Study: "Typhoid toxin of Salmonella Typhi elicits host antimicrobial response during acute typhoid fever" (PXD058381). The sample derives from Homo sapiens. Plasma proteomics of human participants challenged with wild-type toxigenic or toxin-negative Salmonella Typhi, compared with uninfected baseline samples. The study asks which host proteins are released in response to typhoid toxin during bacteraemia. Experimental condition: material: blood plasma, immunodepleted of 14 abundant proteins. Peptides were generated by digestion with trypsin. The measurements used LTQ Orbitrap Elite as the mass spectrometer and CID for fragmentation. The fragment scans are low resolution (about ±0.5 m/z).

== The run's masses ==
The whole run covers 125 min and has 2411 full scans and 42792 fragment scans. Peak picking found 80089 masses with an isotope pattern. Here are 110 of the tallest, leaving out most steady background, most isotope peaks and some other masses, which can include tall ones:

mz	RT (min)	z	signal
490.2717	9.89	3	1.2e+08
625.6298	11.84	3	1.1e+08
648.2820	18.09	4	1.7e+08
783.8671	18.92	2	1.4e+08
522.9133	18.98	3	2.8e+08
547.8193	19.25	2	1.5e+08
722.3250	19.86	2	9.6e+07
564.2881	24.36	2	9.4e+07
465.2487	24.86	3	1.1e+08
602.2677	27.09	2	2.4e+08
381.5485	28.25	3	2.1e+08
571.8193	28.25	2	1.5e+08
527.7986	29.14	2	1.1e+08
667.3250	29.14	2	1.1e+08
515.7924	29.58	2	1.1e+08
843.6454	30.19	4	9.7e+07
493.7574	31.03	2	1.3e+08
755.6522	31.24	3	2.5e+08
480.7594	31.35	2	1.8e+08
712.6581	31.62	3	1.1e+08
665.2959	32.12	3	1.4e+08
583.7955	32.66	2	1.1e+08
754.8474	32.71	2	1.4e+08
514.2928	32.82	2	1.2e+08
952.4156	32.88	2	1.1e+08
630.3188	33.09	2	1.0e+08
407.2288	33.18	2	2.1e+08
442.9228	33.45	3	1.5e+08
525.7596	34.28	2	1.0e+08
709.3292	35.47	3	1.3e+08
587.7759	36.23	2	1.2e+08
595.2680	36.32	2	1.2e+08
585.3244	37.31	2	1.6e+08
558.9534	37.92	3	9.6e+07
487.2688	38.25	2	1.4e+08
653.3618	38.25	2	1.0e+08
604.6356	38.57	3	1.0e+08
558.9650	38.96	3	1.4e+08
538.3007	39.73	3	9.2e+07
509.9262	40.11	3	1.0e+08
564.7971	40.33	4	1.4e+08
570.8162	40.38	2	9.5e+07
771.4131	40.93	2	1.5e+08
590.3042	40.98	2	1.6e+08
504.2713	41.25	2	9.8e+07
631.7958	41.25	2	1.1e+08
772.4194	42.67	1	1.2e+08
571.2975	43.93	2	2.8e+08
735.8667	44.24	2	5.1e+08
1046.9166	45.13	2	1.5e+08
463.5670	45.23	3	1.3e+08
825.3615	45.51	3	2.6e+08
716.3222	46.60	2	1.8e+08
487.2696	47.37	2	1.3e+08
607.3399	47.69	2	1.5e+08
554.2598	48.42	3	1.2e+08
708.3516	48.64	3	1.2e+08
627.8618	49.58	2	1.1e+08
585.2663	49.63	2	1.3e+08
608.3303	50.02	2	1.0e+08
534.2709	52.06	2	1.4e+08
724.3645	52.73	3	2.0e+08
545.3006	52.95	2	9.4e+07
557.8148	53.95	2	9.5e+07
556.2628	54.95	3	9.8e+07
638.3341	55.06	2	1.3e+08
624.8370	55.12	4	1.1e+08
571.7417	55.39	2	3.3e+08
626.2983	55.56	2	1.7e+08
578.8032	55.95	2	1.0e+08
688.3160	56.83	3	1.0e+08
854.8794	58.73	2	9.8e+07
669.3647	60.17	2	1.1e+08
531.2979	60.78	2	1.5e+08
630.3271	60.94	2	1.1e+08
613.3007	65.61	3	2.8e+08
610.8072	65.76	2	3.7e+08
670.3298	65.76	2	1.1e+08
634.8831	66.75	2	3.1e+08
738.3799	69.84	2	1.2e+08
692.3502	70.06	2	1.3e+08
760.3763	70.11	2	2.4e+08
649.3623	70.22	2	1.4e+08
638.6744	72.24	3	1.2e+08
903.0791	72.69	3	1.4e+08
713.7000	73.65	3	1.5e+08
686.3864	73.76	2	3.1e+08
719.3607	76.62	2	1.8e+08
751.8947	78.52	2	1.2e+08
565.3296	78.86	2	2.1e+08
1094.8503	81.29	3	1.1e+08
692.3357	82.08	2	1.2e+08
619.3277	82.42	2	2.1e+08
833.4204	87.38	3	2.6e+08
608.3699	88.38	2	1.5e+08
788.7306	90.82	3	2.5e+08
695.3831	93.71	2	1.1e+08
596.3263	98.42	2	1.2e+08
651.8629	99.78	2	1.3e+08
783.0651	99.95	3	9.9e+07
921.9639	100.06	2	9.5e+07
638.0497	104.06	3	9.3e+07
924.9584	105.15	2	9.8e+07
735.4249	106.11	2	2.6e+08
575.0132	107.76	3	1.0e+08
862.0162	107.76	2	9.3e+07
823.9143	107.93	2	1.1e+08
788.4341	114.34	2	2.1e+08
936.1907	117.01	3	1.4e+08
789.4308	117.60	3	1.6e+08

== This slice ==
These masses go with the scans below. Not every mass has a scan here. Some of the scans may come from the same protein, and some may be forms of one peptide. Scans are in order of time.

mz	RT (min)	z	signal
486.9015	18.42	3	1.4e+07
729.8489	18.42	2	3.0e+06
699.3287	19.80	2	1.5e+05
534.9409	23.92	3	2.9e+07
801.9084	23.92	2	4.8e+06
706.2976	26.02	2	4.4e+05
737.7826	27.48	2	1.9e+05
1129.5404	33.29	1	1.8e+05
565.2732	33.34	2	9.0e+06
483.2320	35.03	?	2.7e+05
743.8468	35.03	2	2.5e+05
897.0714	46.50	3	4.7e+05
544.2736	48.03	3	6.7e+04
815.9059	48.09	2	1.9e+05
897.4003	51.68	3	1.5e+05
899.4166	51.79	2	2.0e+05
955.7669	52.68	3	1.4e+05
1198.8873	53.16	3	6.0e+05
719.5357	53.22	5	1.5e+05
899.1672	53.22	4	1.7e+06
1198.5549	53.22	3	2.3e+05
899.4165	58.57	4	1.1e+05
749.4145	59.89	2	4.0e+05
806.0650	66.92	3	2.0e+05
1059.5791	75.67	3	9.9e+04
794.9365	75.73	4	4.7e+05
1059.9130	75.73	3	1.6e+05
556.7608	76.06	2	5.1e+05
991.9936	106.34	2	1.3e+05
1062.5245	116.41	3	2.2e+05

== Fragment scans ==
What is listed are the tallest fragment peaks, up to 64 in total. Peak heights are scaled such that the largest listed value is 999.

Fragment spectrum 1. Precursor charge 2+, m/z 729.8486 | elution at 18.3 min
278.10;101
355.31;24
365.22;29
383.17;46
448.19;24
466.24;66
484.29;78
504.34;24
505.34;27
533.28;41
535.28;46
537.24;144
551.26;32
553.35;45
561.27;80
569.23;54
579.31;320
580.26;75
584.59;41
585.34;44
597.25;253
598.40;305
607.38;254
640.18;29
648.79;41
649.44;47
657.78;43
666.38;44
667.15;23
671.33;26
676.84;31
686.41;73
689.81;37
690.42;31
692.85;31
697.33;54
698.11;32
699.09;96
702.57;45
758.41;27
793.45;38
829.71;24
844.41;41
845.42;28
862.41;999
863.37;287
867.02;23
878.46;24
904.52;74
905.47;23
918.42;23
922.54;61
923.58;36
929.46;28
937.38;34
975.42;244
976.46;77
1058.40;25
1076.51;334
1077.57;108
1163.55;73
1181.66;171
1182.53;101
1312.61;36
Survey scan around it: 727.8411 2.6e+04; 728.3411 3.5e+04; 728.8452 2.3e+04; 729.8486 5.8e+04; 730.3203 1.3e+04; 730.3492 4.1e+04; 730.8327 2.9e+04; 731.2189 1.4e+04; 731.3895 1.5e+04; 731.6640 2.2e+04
Top candidate: SGTHTLPVESGDMK, probability 0.99
Protein: Pregnancy zone protein (PZP, P20742)
Interpreted peaks:
ion	m/z
y2+	278.10
a4+	355.31
b4-H2O+	365.22
b4+	383.17
b5-H2O+	466.24
b5+	484.29
y5+	537.24
a6+	569.23
b6-H2O+	579.31
b6-H2O+ isotope	580.26
b6+	597.25
y11-H2O++	598.40
y11++	607.38
y13++	686.41
b8+	793.45
y8-H2O+	844.41
y8+	862.41
y8+ isotope	863.37
b9-H2O+	904.52
b9-H2O+ isotope	905.47
b9+	922.54
b9+ isotope	923.58
y9+	975.42
y9+ isotope	976.46
y10+	1076.51
y10+ isotope	1077.57
b12-H2O+	1163.55
b12+	1181.66
b12+ isotope	1182.53
b13+	1312.61

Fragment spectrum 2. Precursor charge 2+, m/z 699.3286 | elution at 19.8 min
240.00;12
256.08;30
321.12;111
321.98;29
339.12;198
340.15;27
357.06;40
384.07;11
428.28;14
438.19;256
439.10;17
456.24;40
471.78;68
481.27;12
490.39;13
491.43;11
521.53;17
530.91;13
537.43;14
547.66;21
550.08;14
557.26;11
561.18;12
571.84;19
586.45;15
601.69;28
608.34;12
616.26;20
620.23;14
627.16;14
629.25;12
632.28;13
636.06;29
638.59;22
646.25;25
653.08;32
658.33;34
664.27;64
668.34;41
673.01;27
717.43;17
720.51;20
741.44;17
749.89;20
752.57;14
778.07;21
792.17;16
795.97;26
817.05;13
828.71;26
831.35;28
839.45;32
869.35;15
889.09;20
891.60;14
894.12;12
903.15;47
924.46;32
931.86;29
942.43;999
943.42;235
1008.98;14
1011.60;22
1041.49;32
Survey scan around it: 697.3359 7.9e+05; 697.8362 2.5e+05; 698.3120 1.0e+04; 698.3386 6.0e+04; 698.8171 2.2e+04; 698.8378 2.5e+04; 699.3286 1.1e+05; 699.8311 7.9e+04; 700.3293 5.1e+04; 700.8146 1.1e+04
Top candidate: [+27.9949]-VQTVPQTC[+57.0215]DGHK, probability 0.85
Protein: Pregnancy zone protein (PZP, P20742)
Interpreted peaks:
ion	m/z
b2+	256.08
b3-H2O+	339.12
b3+	357.06
b4-H2O+ or y4-H2O+	438.19
y8++	471.78
y5+	616.26
b6-NH3+	664.27
y8+	942.43
y8+ isotope	943.42
y9+	1041.49

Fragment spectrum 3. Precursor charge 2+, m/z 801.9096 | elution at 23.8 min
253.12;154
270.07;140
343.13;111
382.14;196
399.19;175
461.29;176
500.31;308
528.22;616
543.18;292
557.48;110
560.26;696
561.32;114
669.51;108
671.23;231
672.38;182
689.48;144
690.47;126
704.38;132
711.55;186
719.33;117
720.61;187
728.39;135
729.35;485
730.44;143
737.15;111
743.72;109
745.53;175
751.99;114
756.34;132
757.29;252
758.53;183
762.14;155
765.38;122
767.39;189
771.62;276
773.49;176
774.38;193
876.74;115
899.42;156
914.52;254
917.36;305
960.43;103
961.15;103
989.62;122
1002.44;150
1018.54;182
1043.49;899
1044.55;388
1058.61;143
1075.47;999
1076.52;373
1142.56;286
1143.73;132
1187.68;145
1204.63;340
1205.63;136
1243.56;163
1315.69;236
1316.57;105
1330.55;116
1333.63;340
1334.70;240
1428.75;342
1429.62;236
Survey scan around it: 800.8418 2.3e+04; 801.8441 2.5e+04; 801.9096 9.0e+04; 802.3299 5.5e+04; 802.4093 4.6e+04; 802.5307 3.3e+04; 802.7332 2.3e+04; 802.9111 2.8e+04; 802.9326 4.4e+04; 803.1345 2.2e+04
Top candidate: IREEGTDLEVTANR, probability 0.99
Protein: Pregnancy zone protein (PZP, P20742)
Interpreted peaks:
ion	m/z
b2-NH3+	253.12
b2+	270.07
y3-NH3+	343.13
b3-NH3+	382.14
b3+	399.19
y4+	461.29
a4+	500.31
b4+	528.22
y5+	560.26
y5+ isotope	561.32
b6-NH3+	669.51
y6+	689.48
y13++	745.53
y8-H2O+	899.42
b8+	914.52
y8+	917.36
y9+	1018.54
b9+	1043.49
b9+ isotope	1044.55
y10+	1075.47
y10+ isotope	1076.52
b10+	1142.56
b10+ isotope	1143.73
y11+	1204.63
y11+ isotope	1205.63
b11+	1243.56
y12-H2O+	1315.69
y12-H2O+ isotope	1316.57
y12+	1333.63
y12+ isotope	1334.70
b13+	1428.75
b13+ isotope	1429.62

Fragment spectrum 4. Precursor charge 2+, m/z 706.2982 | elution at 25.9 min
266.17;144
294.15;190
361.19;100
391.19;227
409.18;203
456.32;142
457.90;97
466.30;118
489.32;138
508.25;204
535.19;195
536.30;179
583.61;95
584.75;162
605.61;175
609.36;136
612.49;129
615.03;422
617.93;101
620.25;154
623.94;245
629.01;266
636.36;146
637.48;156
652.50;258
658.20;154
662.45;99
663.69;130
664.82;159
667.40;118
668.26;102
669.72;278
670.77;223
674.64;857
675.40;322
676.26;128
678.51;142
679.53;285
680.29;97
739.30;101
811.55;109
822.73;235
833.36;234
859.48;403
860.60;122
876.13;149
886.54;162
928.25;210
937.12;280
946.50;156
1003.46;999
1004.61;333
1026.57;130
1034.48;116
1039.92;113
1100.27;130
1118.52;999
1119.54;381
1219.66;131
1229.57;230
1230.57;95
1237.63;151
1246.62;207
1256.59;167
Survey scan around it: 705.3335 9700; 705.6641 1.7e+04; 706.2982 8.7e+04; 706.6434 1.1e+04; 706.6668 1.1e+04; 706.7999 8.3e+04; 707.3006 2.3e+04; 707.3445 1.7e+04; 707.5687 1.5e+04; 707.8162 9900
Top candidate: [+27.9949]-HQDGSYSTFGER, probability 0.85
Protein: Pregnancy zone protein (PZP, P20742)
Interpreted peaks:
ion	m/z
a2+	266.17
b2+	294.15
y3+	361.19
b3-H2O+	391.19
b3+	409.18
b4+	466.30
y4+	508.25
b5-H2O+	535.19
y5+	609.36
y11-H2O++	615.03
y11++	623.94
y7+	859.48
y7+ isotope	860.60
y8+	946.50
y9+	1003.46
y9+ isotope	1004.61
b9-NH3+	1034.48
y10+	1118.52
y10+ isotope	1119.54
y11-NH3+	1229.57
y11-NH3+ isotope	1230.57
b11+	1237.63
y11+	1246.62

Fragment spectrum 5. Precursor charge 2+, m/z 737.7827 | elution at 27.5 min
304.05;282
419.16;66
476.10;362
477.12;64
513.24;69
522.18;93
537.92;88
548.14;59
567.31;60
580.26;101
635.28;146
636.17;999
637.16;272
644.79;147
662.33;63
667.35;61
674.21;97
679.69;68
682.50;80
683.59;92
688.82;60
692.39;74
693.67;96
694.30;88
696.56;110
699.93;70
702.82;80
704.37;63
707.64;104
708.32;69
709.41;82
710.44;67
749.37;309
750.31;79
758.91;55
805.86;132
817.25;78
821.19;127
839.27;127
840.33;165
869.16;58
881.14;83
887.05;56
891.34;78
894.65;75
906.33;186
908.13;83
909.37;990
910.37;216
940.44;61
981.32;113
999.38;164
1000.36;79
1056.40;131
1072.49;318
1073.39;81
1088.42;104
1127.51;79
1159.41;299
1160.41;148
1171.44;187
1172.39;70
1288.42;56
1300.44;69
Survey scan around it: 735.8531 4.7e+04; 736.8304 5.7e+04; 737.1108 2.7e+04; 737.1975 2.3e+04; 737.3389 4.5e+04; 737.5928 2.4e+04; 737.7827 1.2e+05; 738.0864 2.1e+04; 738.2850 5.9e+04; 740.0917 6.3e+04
Top candidate: GEESYC[+57.0215]IC[+57.0215]GN[+0.9840]ER, probability 0.99
Protein: Pregnancy zone protein (PZP, P20742)
Interpreted peaks:
ion	m/z
y2+	304.05
y3+	419.16
y4+	476.10
y4+ isotope	477.12
b5-H2O+	548.14
y9++	580.26
y5+	636.17
y5+ isotope	637.16
y10++	644.79
b6-H2O+	708.32
y11++	709.41
y6+	749.37
y6+ isotope	750.31
b7-H2O+	821.19
b7+	839.27
y7-H2O+	891.34
y7+	909.37
y7+ isotope	910.37
b8-H2O+	981.32
b8+	999.38
b8+ isotope	1000.36
b9+	1056.40
y8+	1072.49
y8+ isotope	1073.39
y9+	1159.41
y9+ isotope	1160.41
b10+	1171.44
b10+ isotope	1172.39
y10+	1288.42
b11+	1300.44

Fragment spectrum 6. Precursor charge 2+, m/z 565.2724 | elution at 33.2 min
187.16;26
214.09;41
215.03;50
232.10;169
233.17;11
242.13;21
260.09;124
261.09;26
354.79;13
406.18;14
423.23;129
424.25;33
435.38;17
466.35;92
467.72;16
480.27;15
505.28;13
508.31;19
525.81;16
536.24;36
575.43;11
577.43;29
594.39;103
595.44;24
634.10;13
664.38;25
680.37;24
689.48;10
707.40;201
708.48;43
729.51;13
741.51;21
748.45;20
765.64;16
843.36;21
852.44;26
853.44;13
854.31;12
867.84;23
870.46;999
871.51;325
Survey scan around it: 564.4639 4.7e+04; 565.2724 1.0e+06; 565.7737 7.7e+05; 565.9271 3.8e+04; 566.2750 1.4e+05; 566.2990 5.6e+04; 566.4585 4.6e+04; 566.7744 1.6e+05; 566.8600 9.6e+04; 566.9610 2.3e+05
Top candidate: C[+57.0215]VYLQTSMK, probability 0.99
Protein: Pregnancy zone protein (PZP, P20742)
Interpreted peaks:
ion	m/z
a2+	232.10
b2-H2O+	242.13
b2+	260.09
b3+	423.23
b3+ isotope	424.25
y4+	466.35
b4+	536.24
y5-NH3+	577.43
y5+	594.39
y5+ isotope	595.44
b5+	664.38
y6+	707.40
y6+ isotope	708.48
b6-NH3+	748.45
y7+	870.46
y7+ isotope	871.51

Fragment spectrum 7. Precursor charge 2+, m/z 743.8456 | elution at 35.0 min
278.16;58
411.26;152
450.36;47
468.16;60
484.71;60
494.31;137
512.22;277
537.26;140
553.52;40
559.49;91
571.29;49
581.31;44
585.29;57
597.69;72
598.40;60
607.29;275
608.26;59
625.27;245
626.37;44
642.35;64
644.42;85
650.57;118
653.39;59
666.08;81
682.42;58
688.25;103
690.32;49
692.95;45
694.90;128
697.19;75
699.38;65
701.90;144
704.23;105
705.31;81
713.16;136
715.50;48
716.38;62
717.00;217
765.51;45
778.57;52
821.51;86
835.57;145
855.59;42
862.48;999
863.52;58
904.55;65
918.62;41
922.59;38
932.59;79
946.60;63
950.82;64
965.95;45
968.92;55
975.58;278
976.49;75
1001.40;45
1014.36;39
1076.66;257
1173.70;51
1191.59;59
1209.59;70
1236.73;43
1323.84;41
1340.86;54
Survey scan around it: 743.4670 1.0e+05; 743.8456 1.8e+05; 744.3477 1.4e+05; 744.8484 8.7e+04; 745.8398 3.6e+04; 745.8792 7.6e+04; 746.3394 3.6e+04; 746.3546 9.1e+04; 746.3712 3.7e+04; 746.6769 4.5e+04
Against scan 1, the neutral mass is about 27.99 Da heavier. Recurring here: that scan's y2+, y5+, y8+, y9+ and y10+. Moved by the same mass: that scan's b4+ to 411.26, b5+ to 512.22, b6+ to 625.27, b8+ to 821.51, b12+ to 1209.59.
Top candidate: [+27.9949]-SGTHTLPVESGDMK, probability 0.80 or S[+27.9949]GTHTLPVESGDMK, probability 0.05
The site of the modification is ambiguous.
Protein: Pregnancy zone protein (PZP, P20742)
Interpreted peaks under the best match:
ion	m/z
y2+	278.16
b4+	411.26
y4+	450.36
b5-H2O+	494.31
b5+	512.22
y5+	537.26
b6-H2O+ or y11++	607.29
b6+	625.27
b6+ isotope	626.37
y7+	765.51
b8+	821.51
y8+	862.48
y8+ isotope	863.52
a9+	922.59
b9-H2O+	932.59
y9+	975.58
y9+ isotope	976.49
y10+	1076.66
b12-H2O+	1191.59
b12+	1209.59

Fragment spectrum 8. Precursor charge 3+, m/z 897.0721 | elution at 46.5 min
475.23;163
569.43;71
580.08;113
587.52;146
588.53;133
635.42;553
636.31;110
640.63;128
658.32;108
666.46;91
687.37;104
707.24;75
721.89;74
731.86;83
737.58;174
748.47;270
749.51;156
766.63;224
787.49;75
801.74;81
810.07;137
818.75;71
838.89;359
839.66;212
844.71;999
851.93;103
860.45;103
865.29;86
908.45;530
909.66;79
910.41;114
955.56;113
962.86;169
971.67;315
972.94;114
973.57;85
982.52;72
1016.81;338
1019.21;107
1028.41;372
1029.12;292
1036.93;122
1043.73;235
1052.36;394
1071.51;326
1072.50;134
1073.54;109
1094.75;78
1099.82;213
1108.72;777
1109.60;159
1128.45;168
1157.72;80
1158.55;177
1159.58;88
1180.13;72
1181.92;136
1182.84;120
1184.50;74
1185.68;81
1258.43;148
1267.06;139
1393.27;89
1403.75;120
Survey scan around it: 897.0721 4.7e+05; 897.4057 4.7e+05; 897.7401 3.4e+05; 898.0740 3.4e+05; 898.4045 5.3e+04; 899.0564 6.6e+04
Top candidate: ASPAFLASQNTKGEESYC[+57.0215]IC[+57.0215]GNER, probability 0.99
Protein: Pregnancy zone protein (PZP, P20742)
Interpreted peaks:
ion	m/z
y4+	475.23
b6-H2O+	569.43
y9++	580.08
b6+	587.52
y5+	635.42
y5+ isotope	636.31
b7+	658.32
y12++	737.58
y6+	748.47
y6+ isotope	749.51
b15++	766.63
y13++ or b16-NH3++	801.74
b16++	810.07
y22+++	844.71
y14++	851.93
y7+	908.45
b18++	971.67
y16++	972.94
y17++	1016.81
b19-H2O++	1019.21
b19++	1028.41
y18++	1052.36
y8+	1071.51
y8+ isotope	1072.50
y19++	1108.72
y9+	1158.55
y9+ isotope	1159.58
b22-H2O++	1184.50
b23++	1258.43

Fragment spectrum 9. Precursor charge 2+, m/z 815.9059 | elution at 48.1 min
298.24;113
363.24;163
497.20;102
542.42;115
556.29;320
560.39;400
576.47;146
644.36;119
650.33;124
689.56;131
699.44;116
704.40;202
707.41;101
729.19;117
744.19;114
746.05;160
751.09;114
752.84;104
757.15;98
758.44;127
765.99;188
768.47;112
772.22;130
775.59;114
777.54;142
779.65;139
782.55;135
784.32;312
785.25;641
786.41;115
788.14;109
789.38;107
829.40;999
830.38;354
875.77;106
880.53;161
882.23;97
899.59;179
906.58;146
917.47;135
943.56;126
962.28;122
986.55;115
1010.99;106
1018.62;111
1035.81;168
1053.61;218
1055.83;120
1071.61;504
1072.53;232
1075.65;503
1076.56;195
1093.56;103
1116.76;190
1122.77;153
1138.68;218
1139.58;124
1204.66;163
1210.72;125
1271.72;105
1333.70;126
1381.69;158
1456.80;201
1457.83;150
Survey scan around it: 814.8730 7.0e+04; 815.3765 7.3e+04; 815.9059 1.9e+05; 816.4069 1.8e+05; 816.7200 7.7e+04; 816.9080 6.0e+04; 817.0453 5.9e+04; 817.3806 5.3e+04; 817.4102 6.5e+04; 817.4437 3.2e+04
Compared with scan 3, the neutral mass is about 27.99 Da heavier. Recurring here: scan 3's y5+, y6+, y8+, y9+, y10+, y11+ and y12+. Moved by the same mass: that scan's b2+ to 298.24, b4+ to 556.29, b9+ to 1071.61, b11+ to 1271.72, b13+ to 1456.80.
Top candidate: [+27.9949]-IREEGTDLEVTANR, probability 0.85
Protein: Pregnancy zone protein (PZP, P20742)
Interpreted peaks:
ion	m/z
b2+	298.24
y5-H2O+	542.42
b4+	556.29
y5+	560.39
y6+	689.56
b7+	829.40
b7+ isotope	830.38
y8+	917.47
y9+	1018.62
b9-H2O+	1053.61
b9+	1071.61
b9+ isotope	1072.53
y10+	1075.65
y10+ isotope	1076.56
y11+	1204.66
b11+	1271.72
y12+	1333.70
b13+	1456.80
b13+ isotope	1457.83

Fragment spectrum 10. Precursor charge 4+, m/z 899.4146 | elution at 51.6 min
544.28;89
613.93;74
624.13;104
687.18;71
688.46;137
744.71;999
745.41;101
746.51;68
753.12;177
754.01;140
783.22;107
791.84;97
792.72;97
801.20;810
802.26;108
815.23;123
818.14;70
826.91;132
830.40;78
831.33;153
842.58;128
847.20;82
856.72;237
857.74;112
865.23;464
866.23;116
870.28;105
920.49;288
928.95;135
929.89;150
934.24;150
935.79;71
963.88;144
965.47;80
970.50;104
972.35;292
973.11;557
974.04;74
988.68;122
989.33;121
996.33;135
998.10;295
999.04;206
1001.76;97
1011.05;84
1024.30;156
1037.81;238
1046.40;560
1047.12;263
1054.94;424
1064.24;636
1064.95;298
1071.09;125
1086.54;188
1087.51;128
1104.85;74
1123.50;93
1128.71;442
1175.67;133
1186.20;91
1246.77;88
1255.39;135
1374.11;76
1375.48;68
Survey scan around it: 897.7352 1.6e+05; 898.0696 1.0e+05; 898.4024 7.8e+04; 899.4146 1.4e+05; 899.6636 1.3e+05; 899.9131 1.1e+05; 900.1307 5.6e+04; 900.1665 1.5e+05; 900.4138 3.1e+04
Top candidate: VLNC[+57.0215]DKQEVC[+57.0215]EEFSQQLNSN[+0.9840]GC[+57.0215]ITQQVHTK, probability 0.40 or VLNC[+57.0215]DKQEVC[+57.0215]EEFSQQLNSNGC[+57.0215]ITQ[+0.9840]QVHTK, probability 0.15 or VLNC[+57.0215]DKQEVC[+57.0215]EEFSQQLNSNGC[+57.0215]ITQQ[+0.9840]VHTK, probability 0.15 or VLNC[+57.0215]DKQEVC[+57.0215]EEFSQQLN[+0.9840]SNGC[+57.0215]ITQQVHTK, probability 0.05
The site of the modification is ambiguous.
Protein: Pregnancy zone protein (PZP, P20742), if the peptide is right
Interpreted peaks under the best match:
ion	m/z
b10++	624.13
y12++	687.18
b11++	688.46
y13++	744.71
b12++	753.12
y14++	801.20
a7+	830.40
y15++	865.23
y22+++ or b14++	870.28
y16++	928.95
b15++	934.24
b8-NH3+	970.50
y17++	972.35
b16++	998.10
y18++	1046.40
b17++	1054.94
b9+	1086.54
b9+ isotope	1087.51
y21++	1255.39
b11+	1375.48

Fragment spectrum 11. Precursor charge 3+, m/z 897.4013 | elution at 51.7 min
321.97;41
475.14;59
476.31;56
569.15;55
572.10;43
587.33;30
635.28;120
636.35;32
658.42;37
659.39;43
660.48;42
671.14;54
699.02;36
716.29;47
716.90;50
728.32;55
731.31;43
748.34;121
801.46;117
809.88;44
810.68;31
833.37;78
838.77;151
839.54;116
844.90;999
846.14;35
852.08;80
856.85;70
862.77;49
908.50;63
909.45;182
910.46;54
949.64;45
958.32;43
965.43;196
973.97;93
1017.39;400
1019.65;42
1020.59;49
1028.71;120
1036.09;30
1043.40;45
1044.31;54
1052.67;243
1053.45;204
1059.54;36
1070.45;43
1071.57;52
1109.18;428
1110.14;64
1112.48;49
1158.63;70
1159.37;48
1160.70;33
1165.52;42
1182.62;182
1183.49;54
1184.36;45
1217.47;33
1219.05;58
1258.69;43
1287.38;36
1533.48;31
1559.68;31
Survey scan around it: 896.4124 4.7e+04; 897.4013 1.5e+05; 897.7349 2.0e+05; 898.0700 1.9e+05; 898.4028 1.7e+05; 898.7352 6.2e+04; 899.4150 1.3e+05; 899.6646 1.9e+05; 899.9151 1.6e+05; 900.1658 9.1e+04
Against scan 8, the neutral mass is about 0.99 Da heavier. Recurring here: scan 8's y5+, y6+, y7+, y9+, y14++, y18++, y19++ and y22+++.
Top candidate: ASPAFLASQN[+0.9840]TKGEESYC[+57.0215]IC[+57.0215]GNER, probability 0.90
Protein: Pregnancy zone protein (PZP, P20742)
Interpreted peaks:
ion	m/z
y4+	475.14
b6+	587.33
y5+	635.28
y5+ isotope	636.35
b7+	658.42
y6-NH3+	731.31
y6+	748.34
y13++ or b16-H2O++	801.46
y22-H2O+++	838.77
y22+++	844.90
y14++	852.08
y7+	908.50
y15++	909.45
y17++	1017.39
b19++	1028.71
y18++	1052.67
y19++	1109.18
y9+	1158.63
y20++	1182.62
b23++	1258.69
y10+	1287.38

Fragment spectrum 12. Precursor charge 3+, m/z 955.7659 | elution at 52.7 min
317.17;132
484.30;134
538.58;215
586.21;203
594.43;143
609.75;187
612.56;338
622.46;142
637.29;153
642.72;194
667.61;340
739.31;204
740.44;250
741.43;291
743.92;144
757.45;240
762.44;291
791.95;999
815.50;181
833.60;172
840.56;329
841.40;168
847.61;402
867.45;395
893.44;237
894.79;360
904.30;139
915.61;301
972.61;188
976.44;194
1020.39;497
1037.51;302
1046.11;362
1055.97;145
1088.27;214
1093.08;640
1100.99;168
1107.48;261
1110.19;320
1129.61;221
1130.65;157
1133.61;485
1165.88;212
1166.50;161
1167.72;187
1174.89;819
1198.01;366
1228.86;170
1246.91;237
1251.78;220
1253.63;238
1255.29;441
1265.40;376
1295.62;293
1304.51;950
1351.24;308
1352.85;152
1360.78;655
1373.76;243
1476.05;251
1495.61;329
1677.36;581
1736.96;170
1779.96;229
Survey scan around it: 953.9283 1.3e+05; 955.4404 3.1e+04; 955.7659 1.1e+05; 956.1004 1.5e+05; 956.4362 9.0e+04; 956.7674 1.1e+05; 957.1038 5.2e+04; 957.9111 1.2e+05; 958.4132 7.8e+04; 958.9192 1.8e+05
Top candidate: QEVC[+57.0215]EEFSQQLNSN[+0.9840]GC[+57.0215]ITQQVHTK, probability 0.85
Protein: Pregnancy zone protein (PZP, P20742)
Interpreted peaks:
ion	m/z
y4+	484.30
y10++	586.21
y5-H2O+	594.43
y5+	612.56
y6+	740.44
b14++	847.61
b15-H2O++	867.45
b7-H2O+	904.30
y17++	972.61
y18++	1046.11
y20++	1174.89
y21++	1255.29
b10+	1265.40
y22-H2O++	1295.62
y22++	1304.51
b23-H2O++	1351.24
y12+	1373.76

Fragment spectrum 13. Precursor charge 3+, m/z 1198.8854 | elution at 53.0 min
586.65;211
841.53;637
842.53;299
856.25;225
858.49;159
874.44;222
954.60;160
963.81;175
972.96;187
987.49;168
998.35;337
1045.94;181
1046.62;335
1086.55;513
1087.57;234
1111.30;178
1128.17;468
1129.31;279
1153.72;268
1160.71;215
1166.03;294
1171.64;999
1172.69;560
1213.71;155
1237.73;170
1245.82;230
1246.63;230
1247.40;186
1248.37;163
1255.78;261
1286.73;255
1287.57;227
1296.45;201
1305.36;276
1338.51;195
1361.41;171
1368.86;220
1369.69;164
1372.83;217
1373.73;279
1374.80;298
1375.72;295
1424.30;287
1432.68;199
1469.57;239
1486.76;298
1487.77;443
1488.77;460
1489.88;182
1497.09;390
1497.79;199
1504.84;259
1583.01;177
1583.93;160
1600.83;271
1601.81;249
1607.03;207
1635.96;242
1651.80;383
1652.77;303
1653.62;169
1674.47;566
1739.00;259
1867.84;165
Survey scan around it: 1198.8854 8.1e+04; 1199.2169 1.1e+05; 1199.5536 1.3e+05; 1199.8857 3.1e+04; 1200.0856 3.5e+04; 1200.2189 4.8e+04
Relative to scan 12, the neutral mass is about 729.36 Da heavier. The peaks in common include scan 12's y10++, y12+ and y17++.
Top candidate: VLNC[+57.0215]DKQEVC[+57.0215]EEFSQQLNSN[+0.9840]GC[+57.0215]ITQQVHTK, probability 0.95
Protein: Pregnancy zone protein (PZP, P20742)
Interpreted peaks:
ion	m/z
y10++	586.65
y7+	841.53
y7+ isotope	842.53
b7+	858.49
y8+	954.60
y17++	972.96
b8+	987.49
b16++	998.35
b9+	1086.55
b9+ isotope	1087.57
y28+++	1128.17
y10-H2O+	1153.72
y29+++ or y20-H2O++	1166.03
y10+	1171.64
y10+ isotope	1172.69
y11+	1286.73
y11+ isotope	1287.57
y12+	1373.73
y12+ isotope	1374.80
y24-H2O++	1424.30
b12-H2O+	1486.76
y13+	1487.77
y25++	1497.09
b12+	1504.84
y14+	1600.83
y14+ isotope	1601.81
b13+	1651.80
b13+ isotope	1652.77
b28++	1674.47

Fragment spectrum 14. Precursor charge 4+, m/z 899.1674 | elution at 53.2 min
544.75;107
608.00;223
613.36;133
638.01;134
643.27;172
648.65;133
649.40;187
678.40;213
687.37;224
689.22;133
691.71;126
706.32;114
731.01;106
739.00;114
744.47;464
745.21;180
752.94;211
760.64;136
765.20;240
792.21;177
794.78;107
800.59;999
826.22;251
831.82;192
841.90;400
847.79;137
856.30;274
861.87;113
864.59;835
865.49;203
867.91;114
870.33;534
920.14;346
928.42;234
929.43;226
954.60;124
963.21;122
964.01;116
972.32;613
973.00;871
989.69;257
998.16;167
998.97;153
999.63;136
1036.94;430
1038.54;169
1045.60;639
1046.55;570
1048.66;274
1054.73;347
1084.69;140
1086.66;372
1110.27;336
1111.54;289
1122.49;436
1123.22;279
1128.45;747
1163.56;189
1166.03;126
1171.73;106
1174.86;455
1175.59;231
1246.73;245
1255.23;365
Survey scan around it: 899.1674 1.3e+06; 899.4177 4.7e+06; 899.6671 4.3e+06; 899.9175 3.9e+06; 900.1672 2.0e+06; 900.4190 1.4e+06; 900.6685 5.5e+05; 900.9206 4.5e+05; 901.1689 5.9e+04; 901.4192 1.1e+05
Compared with scan 13, the neutral mass is about 0.99 Da lighter. The peaks in common include scan 13's b9+, b16++, y8+ and y10+.
Top candidate: VLNC[+57.0215]DKQEVC[+57.0215]EEFSQQLNSNGC[+57.0215]ITQQVHTK, probability 0.99
Protein: Pregnancy zone protein (PZP, P20742)
Interpreted peaks:
ion	m/z
b12++	752.94
y14++	800.59
y15++	864.59
y8+	954.60
y17++	972.32
b16++	998.16
y18++	1045.60
b17++	1054.73
b9+	1086.66
y19++	1110.27
b18++	1111.54
y10+	1171.73
y20++	1174.86
b10+	1246.73

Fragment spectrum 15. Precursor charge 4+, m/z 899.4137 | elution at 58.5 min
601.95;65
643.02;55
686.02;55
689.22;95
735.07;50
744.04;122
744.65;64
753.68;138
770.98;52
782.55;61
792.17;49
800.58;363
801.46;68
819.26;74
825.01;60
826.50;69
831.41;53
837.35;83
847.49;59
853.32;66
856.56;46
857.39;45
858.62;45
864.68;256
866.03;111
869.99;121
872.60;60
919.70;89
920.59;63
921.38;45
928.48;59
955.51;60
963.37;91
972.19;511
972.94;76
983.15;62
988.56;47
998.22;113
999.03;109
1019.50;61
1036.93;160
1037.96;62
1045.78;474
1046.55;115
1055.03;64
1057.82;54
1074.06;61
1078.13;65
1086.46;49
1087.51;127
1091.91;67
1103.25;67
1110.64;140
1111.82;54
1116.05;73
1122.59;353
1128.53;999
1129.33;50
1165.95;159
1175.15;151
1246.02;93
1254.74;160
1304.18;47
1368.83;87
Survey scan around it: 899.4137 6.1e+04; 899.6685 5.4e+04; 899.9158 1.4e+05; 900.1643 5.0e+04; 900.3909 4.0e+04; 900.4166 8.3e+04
Top candidate: VLN[+0.9840]C[+57.0215]DKQEVC[+57.0215]EEFSQQLNSNGC[+57.0215]ITQQVHTK, probability 0.35 or VLNC[+57.0215]DKQ[+0.9840]EVC[+57.0215]EEFSQQLNSNGC[+57.0215]ITQQVHTK, probability 0.20 or VLNC[+57.0215]DKQEVC[+57.0215]EEFSQQ[+0.9840]LNSNGC[+57.0215]ITQQVHTK, probability 0.15 or VLNC[+57.0215]DKQEVC[+57.0215]EEFSQ[+0.9840]QLNSNGC[+57.0215]ITQQVHTK, probability 0.10
The site of the modification is ambiguous.
Protein: Pregnancy zone protein (PZP, P20742), if the peptide is right
Interpreted peaks under the best match:
ion	m/z
b11++	689.22
y13++	744.04
b12++	753.68
y14++	800.58
y15++	864.68
y22+++	869.99
y16++	928.48
y17++	972.19
b8+	988.56
y25+++ or b16++	998.22
y18++	1045.78
b17++	1055.03
b9+	1087.51
y28+++	1128.53
y21++	1254.74
y22++	1304.18
y23++ or b23-H2O++	1368.83

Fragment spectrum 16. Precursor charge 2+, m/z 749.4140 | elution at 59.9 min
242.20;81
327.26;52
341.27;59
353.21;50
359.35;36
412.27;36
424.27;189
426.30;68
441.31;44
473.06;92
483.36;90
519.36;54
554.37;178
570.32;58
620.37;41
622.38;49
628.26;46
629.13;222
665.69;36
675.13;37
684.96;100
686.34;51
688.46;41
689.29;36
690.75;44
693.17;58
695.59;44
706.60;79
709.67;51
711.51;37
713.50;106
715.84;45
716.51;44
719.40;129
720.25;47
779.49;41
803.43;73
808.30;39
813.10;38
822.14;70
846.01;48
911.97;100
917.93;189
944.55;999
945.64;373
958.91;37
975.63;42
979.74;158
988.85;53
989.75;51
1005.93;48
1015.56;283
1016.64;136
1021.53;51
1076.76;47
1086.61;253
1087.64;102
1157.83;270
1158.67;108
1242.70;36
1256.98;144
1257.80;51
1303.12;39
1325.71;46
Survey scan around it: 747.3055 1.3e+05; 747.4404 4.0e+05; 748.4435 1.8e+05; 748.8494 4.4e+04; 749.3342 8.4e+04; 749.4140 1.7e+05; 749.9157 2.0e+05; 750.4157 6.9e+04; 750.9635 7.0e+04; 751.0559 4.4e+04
Top candidate: LQVAAAPQSLC[+57.0215]ALR, probability 0.99
Protein: Pregnancy zone protein (PZP, P20742)
Interpreted peaks:
ion	m/z
b2+	242.20
y3+	359.35
b4+	412.27
y7++	424.27
y8++	473.06
b5+	483.36
y4+	519.36
b6+	554.37
y12++	629.13
y6+	719.40
y6+ isotope	720.25
b8+	779.49
y8+	944.55
y8+ isotope	945.64
b10+	979.74
y9+	1015.56
y9+ isotope	1016.64
y10+	1086.61
y10+ isotope	1087.64
y11+	1157.83
y11+ isotope	1158.67

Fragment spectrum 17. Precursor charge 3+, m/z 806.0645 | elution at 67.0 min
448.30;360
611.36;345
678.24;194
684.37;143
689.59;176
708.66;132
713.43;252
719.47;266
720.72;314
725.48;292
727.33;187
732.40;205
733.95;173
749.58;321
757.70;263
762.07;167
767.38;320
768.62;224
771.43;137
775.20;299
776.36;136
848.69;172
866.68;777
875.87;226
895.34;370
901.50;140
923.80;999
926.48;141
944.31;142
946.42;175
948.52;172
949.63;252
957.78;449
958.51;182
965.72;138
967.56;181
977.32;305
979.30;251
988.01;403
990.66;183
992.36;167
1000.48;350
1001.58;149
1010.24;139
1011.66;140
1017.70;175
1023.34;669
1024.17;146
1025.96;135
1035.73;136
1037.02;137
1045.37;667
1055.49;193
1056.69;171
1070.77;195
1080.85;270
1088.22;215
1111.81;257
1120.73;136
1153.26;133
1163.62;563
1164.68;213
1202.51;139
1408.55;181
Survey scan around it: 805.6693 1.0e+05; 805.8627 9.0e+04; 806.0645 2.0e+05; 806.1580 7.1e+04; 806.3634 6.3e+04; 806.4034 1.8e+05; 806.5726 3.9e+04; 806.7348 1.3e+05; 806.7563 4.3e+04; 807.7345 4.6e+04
Top candidate: QQNAQGGFSSTQ[+0.9840]DTVVALHALSR, probability 0.50 or QQNAQ[+0.9840]GGFSSTQDTVVALHALSR, probability 0.25
The site of the modification is ambiguous.
Protein: Pregnancy zone protein (PZP, P20742), if the peptide is right
Interpreted peaks under the best match:
ion	m/z
b7+	684.37
y21+++	720.72
y7+	767.38
y8+	866.68
y17++	895.34
y18++	923.80
y9-NH3+	948.52
y9+	965.72
y19++	988.01
y20++	1023.34
y21++	1080.85

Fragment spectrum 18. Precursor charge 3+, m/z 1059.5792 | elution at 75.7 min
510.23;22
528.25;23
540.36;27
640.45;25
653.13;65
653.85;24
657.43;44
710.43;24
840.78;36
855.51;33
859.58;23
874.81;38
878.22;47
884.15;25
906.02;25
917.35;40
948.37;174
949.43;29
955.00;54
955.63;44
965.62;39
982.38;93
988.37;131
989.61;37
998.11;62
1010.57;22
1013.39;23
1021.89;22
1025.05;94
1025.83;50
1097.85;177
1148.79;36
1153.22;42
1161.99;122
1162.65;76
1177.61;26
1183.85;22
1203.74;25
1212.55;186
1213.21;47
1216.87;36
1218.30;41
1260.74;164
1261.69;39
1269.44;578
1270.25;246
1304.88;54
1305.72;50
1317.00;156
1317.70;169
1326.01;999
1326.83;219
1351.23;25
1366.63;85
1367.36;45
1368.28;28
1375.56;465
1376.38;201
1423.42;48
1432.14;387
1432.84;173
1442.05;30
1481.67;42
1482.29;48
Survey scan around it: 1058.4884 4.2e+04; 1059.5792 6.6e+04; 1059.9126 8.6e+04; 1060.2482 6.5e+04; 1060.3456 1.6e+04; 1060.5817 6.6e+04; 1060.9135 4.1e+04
Top candidate: NTVLVLNTQSLVFVQTDKPMYKPGQTVR, probability 0.99
Protein: Pregnancy zone protein (PZP, P20742)
Interpreted peaks:
ion	m/z
b6+	640.45
y6+	657.43
b8+	855.51
y8+ or y16++	948.37
b9-H2O+	965.62
y26+++ or y17-H2O++	988.37
y19++	1097.85
y20++	1161.99
b11+	1183.85
y21++	1212.55
b22++	1260.74
y22++	1269.44
y11+	1304.88
y11+ isotope	1305.72
y23-H2O++ or y23-NH3++	1317.00
y23++	1326.01
y24-H2O++ or y24-NH3++	1366.63
y24++	1375.56
y25++	1432.14

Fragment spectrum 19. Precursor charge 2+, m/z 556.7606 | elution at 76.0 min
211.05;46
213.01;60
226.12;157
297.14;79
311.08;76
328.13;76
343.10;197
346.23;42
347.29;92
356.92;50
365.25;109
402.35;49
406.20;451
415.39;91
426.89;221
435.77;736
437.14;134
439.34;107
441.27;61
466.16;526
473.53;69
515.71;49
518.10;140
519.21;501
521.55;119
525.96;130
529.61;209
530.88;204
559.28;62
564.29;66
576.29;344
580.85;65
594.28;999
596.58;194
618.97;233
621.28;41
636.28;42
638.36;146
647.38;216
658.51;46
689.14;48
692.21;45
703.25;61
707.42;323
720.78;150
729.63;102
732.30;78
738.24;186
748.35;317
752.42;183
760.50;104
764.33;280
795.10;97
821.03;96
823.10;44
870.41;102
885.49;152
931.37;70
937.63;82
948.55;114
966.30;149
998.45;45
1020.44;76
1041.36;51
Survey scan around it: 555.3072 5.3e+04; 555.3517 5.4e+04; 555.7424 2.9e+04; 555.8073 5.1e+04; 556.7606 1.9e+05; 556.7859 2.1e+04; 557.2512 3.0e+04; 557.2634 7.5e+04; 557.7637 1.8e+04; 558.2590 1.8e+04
Against scan 6, this peptide measures about 17.02 Da lighter. Shared peaks include that scan's y4+, y5+, y6+ and y7+. Shifted by that mass: that scan's b3+ to 406.20, b4+ to 519.21, b5+ to 647.38.
Top candidate: C[+39.9949]VYLQTSMK, probability 0.75
Protein: Pregnancy zone protein (PZP, P20742), if the peptide is right
Interpreted peaks:
ion	m/z
y3+	365.25
b3+	406.20
y7-H2O++	426.89
y7++	435.77
y4+	466.16
b4+	519.21
y5+	594.28
b5+	647.38
y6+	707.42
b6+	748.35
y7+	870.41
b8+	966.30

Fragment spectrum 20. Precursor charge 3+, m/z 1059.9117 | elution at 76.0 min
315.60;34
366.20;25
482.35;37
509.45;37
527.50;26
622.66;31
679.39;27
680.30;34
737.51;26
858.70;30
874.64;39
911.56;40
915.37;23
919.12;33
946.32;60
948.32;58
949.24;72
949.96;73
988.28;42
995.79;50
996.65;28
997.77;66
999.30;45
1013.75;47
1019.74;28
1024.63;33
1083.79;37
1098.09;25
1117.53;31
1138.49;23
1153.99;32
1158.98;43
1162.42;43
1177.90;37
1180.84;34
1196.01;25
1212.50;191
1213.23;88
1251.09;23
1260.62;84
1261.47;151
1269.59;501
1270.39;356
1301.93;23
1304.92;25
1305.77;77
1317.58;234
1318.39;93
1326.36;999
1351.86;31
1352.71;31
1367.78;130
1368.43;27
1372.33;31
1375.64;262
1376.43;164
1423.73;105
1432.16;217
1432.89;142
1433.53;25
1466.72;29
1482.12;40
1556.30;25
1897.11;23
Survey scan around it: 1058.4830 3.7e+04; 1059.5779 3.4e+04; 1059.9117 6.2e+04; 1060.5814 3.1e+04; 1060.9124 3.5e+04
Compared with scan 18, the neutral mass is about 1.00 Da heavier. Shared peaks include scan 18's y19++, y20++, y21++, y22++, y23++, y24++ and y25++.
Top candidate: NTVLVLNTQSLVFVQTDKPMYKPGQ[+0.9840]TVR, probability 0.80
Protein: Pregnancy zone protein (PZP, P20742), if the peptide is right
Interpreted peaks:
ion	m/z
b5-H2O+	509.45
b5+	527.50
b7-NH3+	737.51
y19++	1098.09
y20++	1162.42
y21++	1212.50
b22++ or y22-H2O++	1260.62
y22++	1269.59
y11+	1305.77
y23-H2O++ or y23-NH3++	1317.58
y23++	1326.36
y24++	1375.64
y25-H2O++ or y25-NH3++	1423.73
y25++	1432.16
y26++	1482.12

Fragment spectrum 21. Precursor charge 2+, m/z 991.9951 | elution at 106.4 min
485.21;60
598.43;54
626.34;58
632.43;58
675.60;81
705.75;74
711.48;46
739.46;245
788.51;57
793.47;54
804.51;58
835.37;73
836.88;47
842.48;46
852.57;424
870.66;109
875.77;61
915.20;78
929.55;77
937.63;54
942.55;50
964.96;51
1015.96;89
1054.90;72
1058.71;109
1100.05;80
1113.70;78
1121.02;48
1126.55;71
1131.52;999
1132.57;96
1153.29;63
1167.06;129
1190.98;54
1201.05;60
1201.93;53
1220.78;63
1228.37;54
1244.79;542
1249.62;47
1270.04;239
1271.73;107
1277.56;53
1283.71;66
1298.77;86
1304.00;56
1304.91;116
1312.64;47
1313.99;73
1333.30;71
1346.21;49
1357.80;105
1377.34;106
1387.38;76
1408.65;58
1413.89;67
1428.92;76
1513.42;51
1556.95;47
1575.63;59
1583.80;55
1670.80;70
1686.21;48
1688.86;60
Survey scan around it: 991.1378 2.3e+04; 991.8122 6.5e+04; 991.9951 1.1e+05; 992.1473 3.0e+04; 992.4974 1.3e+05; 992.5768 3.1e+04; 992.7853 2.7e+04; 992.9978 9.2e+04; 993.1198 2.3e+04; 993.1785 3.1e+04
Top candidate: M[+15.9949]FIFAILPDGEVVGDSEK, probability 0.90
Protein: Pregnancy zone protein (PZP, P20742)
Interpreted peaks:
ion	m/z
a5+	598.43
b5+	626.34
a6+	711.48
b6+	739.46
y15++	788.51
b7+	852.57
y11-H2O+	1113.70
y11+	1131.52
y11+ isotope	1132.57
y12+	1244.79
y13+	1357.80
y14+	1428.92
y16+	1688.86

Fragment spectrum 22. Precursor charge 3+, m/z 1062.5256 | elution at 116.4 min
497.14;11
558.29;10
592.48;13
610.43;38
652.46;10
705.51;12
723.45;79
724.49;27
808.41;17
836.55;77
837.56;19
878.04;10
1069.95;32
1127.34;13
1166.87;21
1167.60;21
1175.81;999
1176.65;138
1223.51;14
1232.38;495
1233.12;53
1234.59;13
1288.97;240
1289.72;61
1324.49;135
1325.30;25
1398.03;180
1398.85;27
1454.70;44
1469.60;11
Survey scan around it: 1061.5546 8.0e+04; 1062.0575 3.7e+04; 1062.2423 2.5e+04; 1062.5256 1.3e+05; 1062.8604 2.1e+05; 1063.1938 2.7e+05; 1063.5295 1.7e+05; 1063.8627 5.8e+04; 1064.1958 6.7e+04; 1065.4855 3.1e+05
Top candidate: MFIFAILPDGEVVGDSEKFEIENC[+57.0215]LANK, probability 0.90
Protein: Pregnancy zone protein (PZP, P20742)
Interpreted peaks:
ion	m/z
b5+	610.43
b6+	723.45
b6+ isotope	724.49
b7+	836.55
b7+ isotope	837.56
y19++	1069.95
y21++	1175.81
y22++	1232.38
y23++	1288.97
y24++	1324.49
y25++	1398.03

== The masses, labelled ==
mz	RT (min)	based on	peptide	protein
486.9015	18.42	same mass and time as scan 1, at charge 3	SGTHTLPVESGDMK	PZP
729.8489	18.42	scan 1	SGTHTLPVESGDMK	PZP
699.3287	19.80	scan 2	[+27.9949]-VQTVPQTC[+57.0215]DGHK	PZP
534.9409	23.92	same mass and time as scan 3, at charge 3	IREEGTDLEVTANR	PZP
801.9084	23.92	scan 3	IREEGTDLEVTANR	PZP
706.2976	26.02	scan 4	[+27.9949]-HQDGSYSTFGER	PZP
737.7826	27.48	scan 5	GEESYC[+57.0215]IC[+57.0215]GN[+0.9840]ER	PZP
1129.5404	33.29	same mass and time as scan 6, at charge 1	C[+57.0215]VYLQTSMK	PZP
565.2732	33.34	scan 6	C[+57.0215]VYLQTSMK	PZP
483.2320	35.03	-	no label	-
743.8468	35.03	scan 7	[+27.9949]-SGTHTLPVESGDMK (site uncertain)	PZP
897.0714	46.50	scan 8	ASPAFLASQNTKGEESYC[+57.0215]IC[+57.0215]GNER	PZP
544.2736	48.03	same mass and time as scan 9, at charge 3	[+27.9949]-IREEGTDLEVTANR	PZP
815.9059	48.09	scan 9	[+27.9949]-IREEGTDLEVTANR	PZP
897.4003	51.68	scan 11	ASPAFLASQN[+0.9840]TKGEESYC[+57.0215]IC[+57.0215]GNER	PZP
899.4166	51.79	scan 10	VLNC[+57.0215]DKQEVC[+57.0215]EEFSQQLNSN[+0.9840]GC[+57.0215]ITQQVHTK (only a guess)	PZP, if the peptide is right
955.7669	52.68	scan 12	QEVC[+57.0215]EEFSQQLNSN[+0.9840]GC[+57.0215]ITQQVHTK	PZP
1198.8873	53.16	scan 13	VLNC[+57.0215]DKQEVC[+57.0215]EEFSQQLNSN[+0.9840]GC[+57.0215]ITQQVHTK	PZP
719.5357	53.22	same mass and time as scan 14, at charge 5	VLNC[+57.0215]DKQEVC[+57.0215]EEFSQQLNSNGC[+57.0215]ITQQVHTK	PZP
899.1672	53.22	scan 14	VLNC[+57.0215]DKQEVC[+57.0215]EEFSQQLNSNGC[+57.0215]ITQQVHTK	PZP
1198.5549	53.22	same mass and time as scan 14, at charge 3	VLNC[+57.0215]DKQEVC[+57.0215]EEFSQQLNSNGC[+57.0215]ITQQVHTK	PZP
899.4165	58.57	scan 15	VLN[+0.9840]C[+57.0215]DKQEVC[+57.0215]EEFSQQLNSNGC[+57.0215]ITQQVHTK (only a guess)	PZP, if the peptide is right
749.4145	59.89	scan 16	LQVAAAPQSLC[+57.0215]ALR	PZP
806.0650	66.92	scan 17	QQNAQGGFSSTQ[+0.9840]DTVVALHALSR (uncertain)	PZP, if the peptide is right
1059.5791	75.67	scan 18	NTVLVLNTQSLVFVQTDKPMYKPGQTVR	PZP
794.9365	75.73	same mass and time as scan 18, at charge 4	NTVLVLNTQSLVFVQTDKPMYKPGQTVR	PZP
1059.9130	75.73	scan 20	NTVLVLNTQSLVFVQTDKPMYKPGQ[+0.9840]TVR (uncertain)	PZP, if the peptide is right
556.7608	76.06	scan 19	C[+39.9949]VYLQTSMK (uncertain)	PZP, if the peptide is right
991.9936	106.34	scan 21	M[+15.9949]FIFAILPDGEVVGDSEK	PZP
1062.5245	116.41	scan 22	MFIFAILPDGEVVGDSEKFEIENC[+57.0215]LANK	PZP

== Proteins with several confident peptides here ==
- Scans 1, 2, 3, 4, 5, 6, 7, 8, 9, 11, 12, 13, 14, 16, 18, 21 and 22: 13 peptides of Pregnancy zone protein (PZP, P20742). These scans cover residues 117-144, 274-303, 322-335, 504-517, 536-563, 581-594, 836-859, 1026-1037, 1327-1335 and 1351-1362 of its 1482 residues. Scans 10, 15, 17, 19 and 20 may belong here too.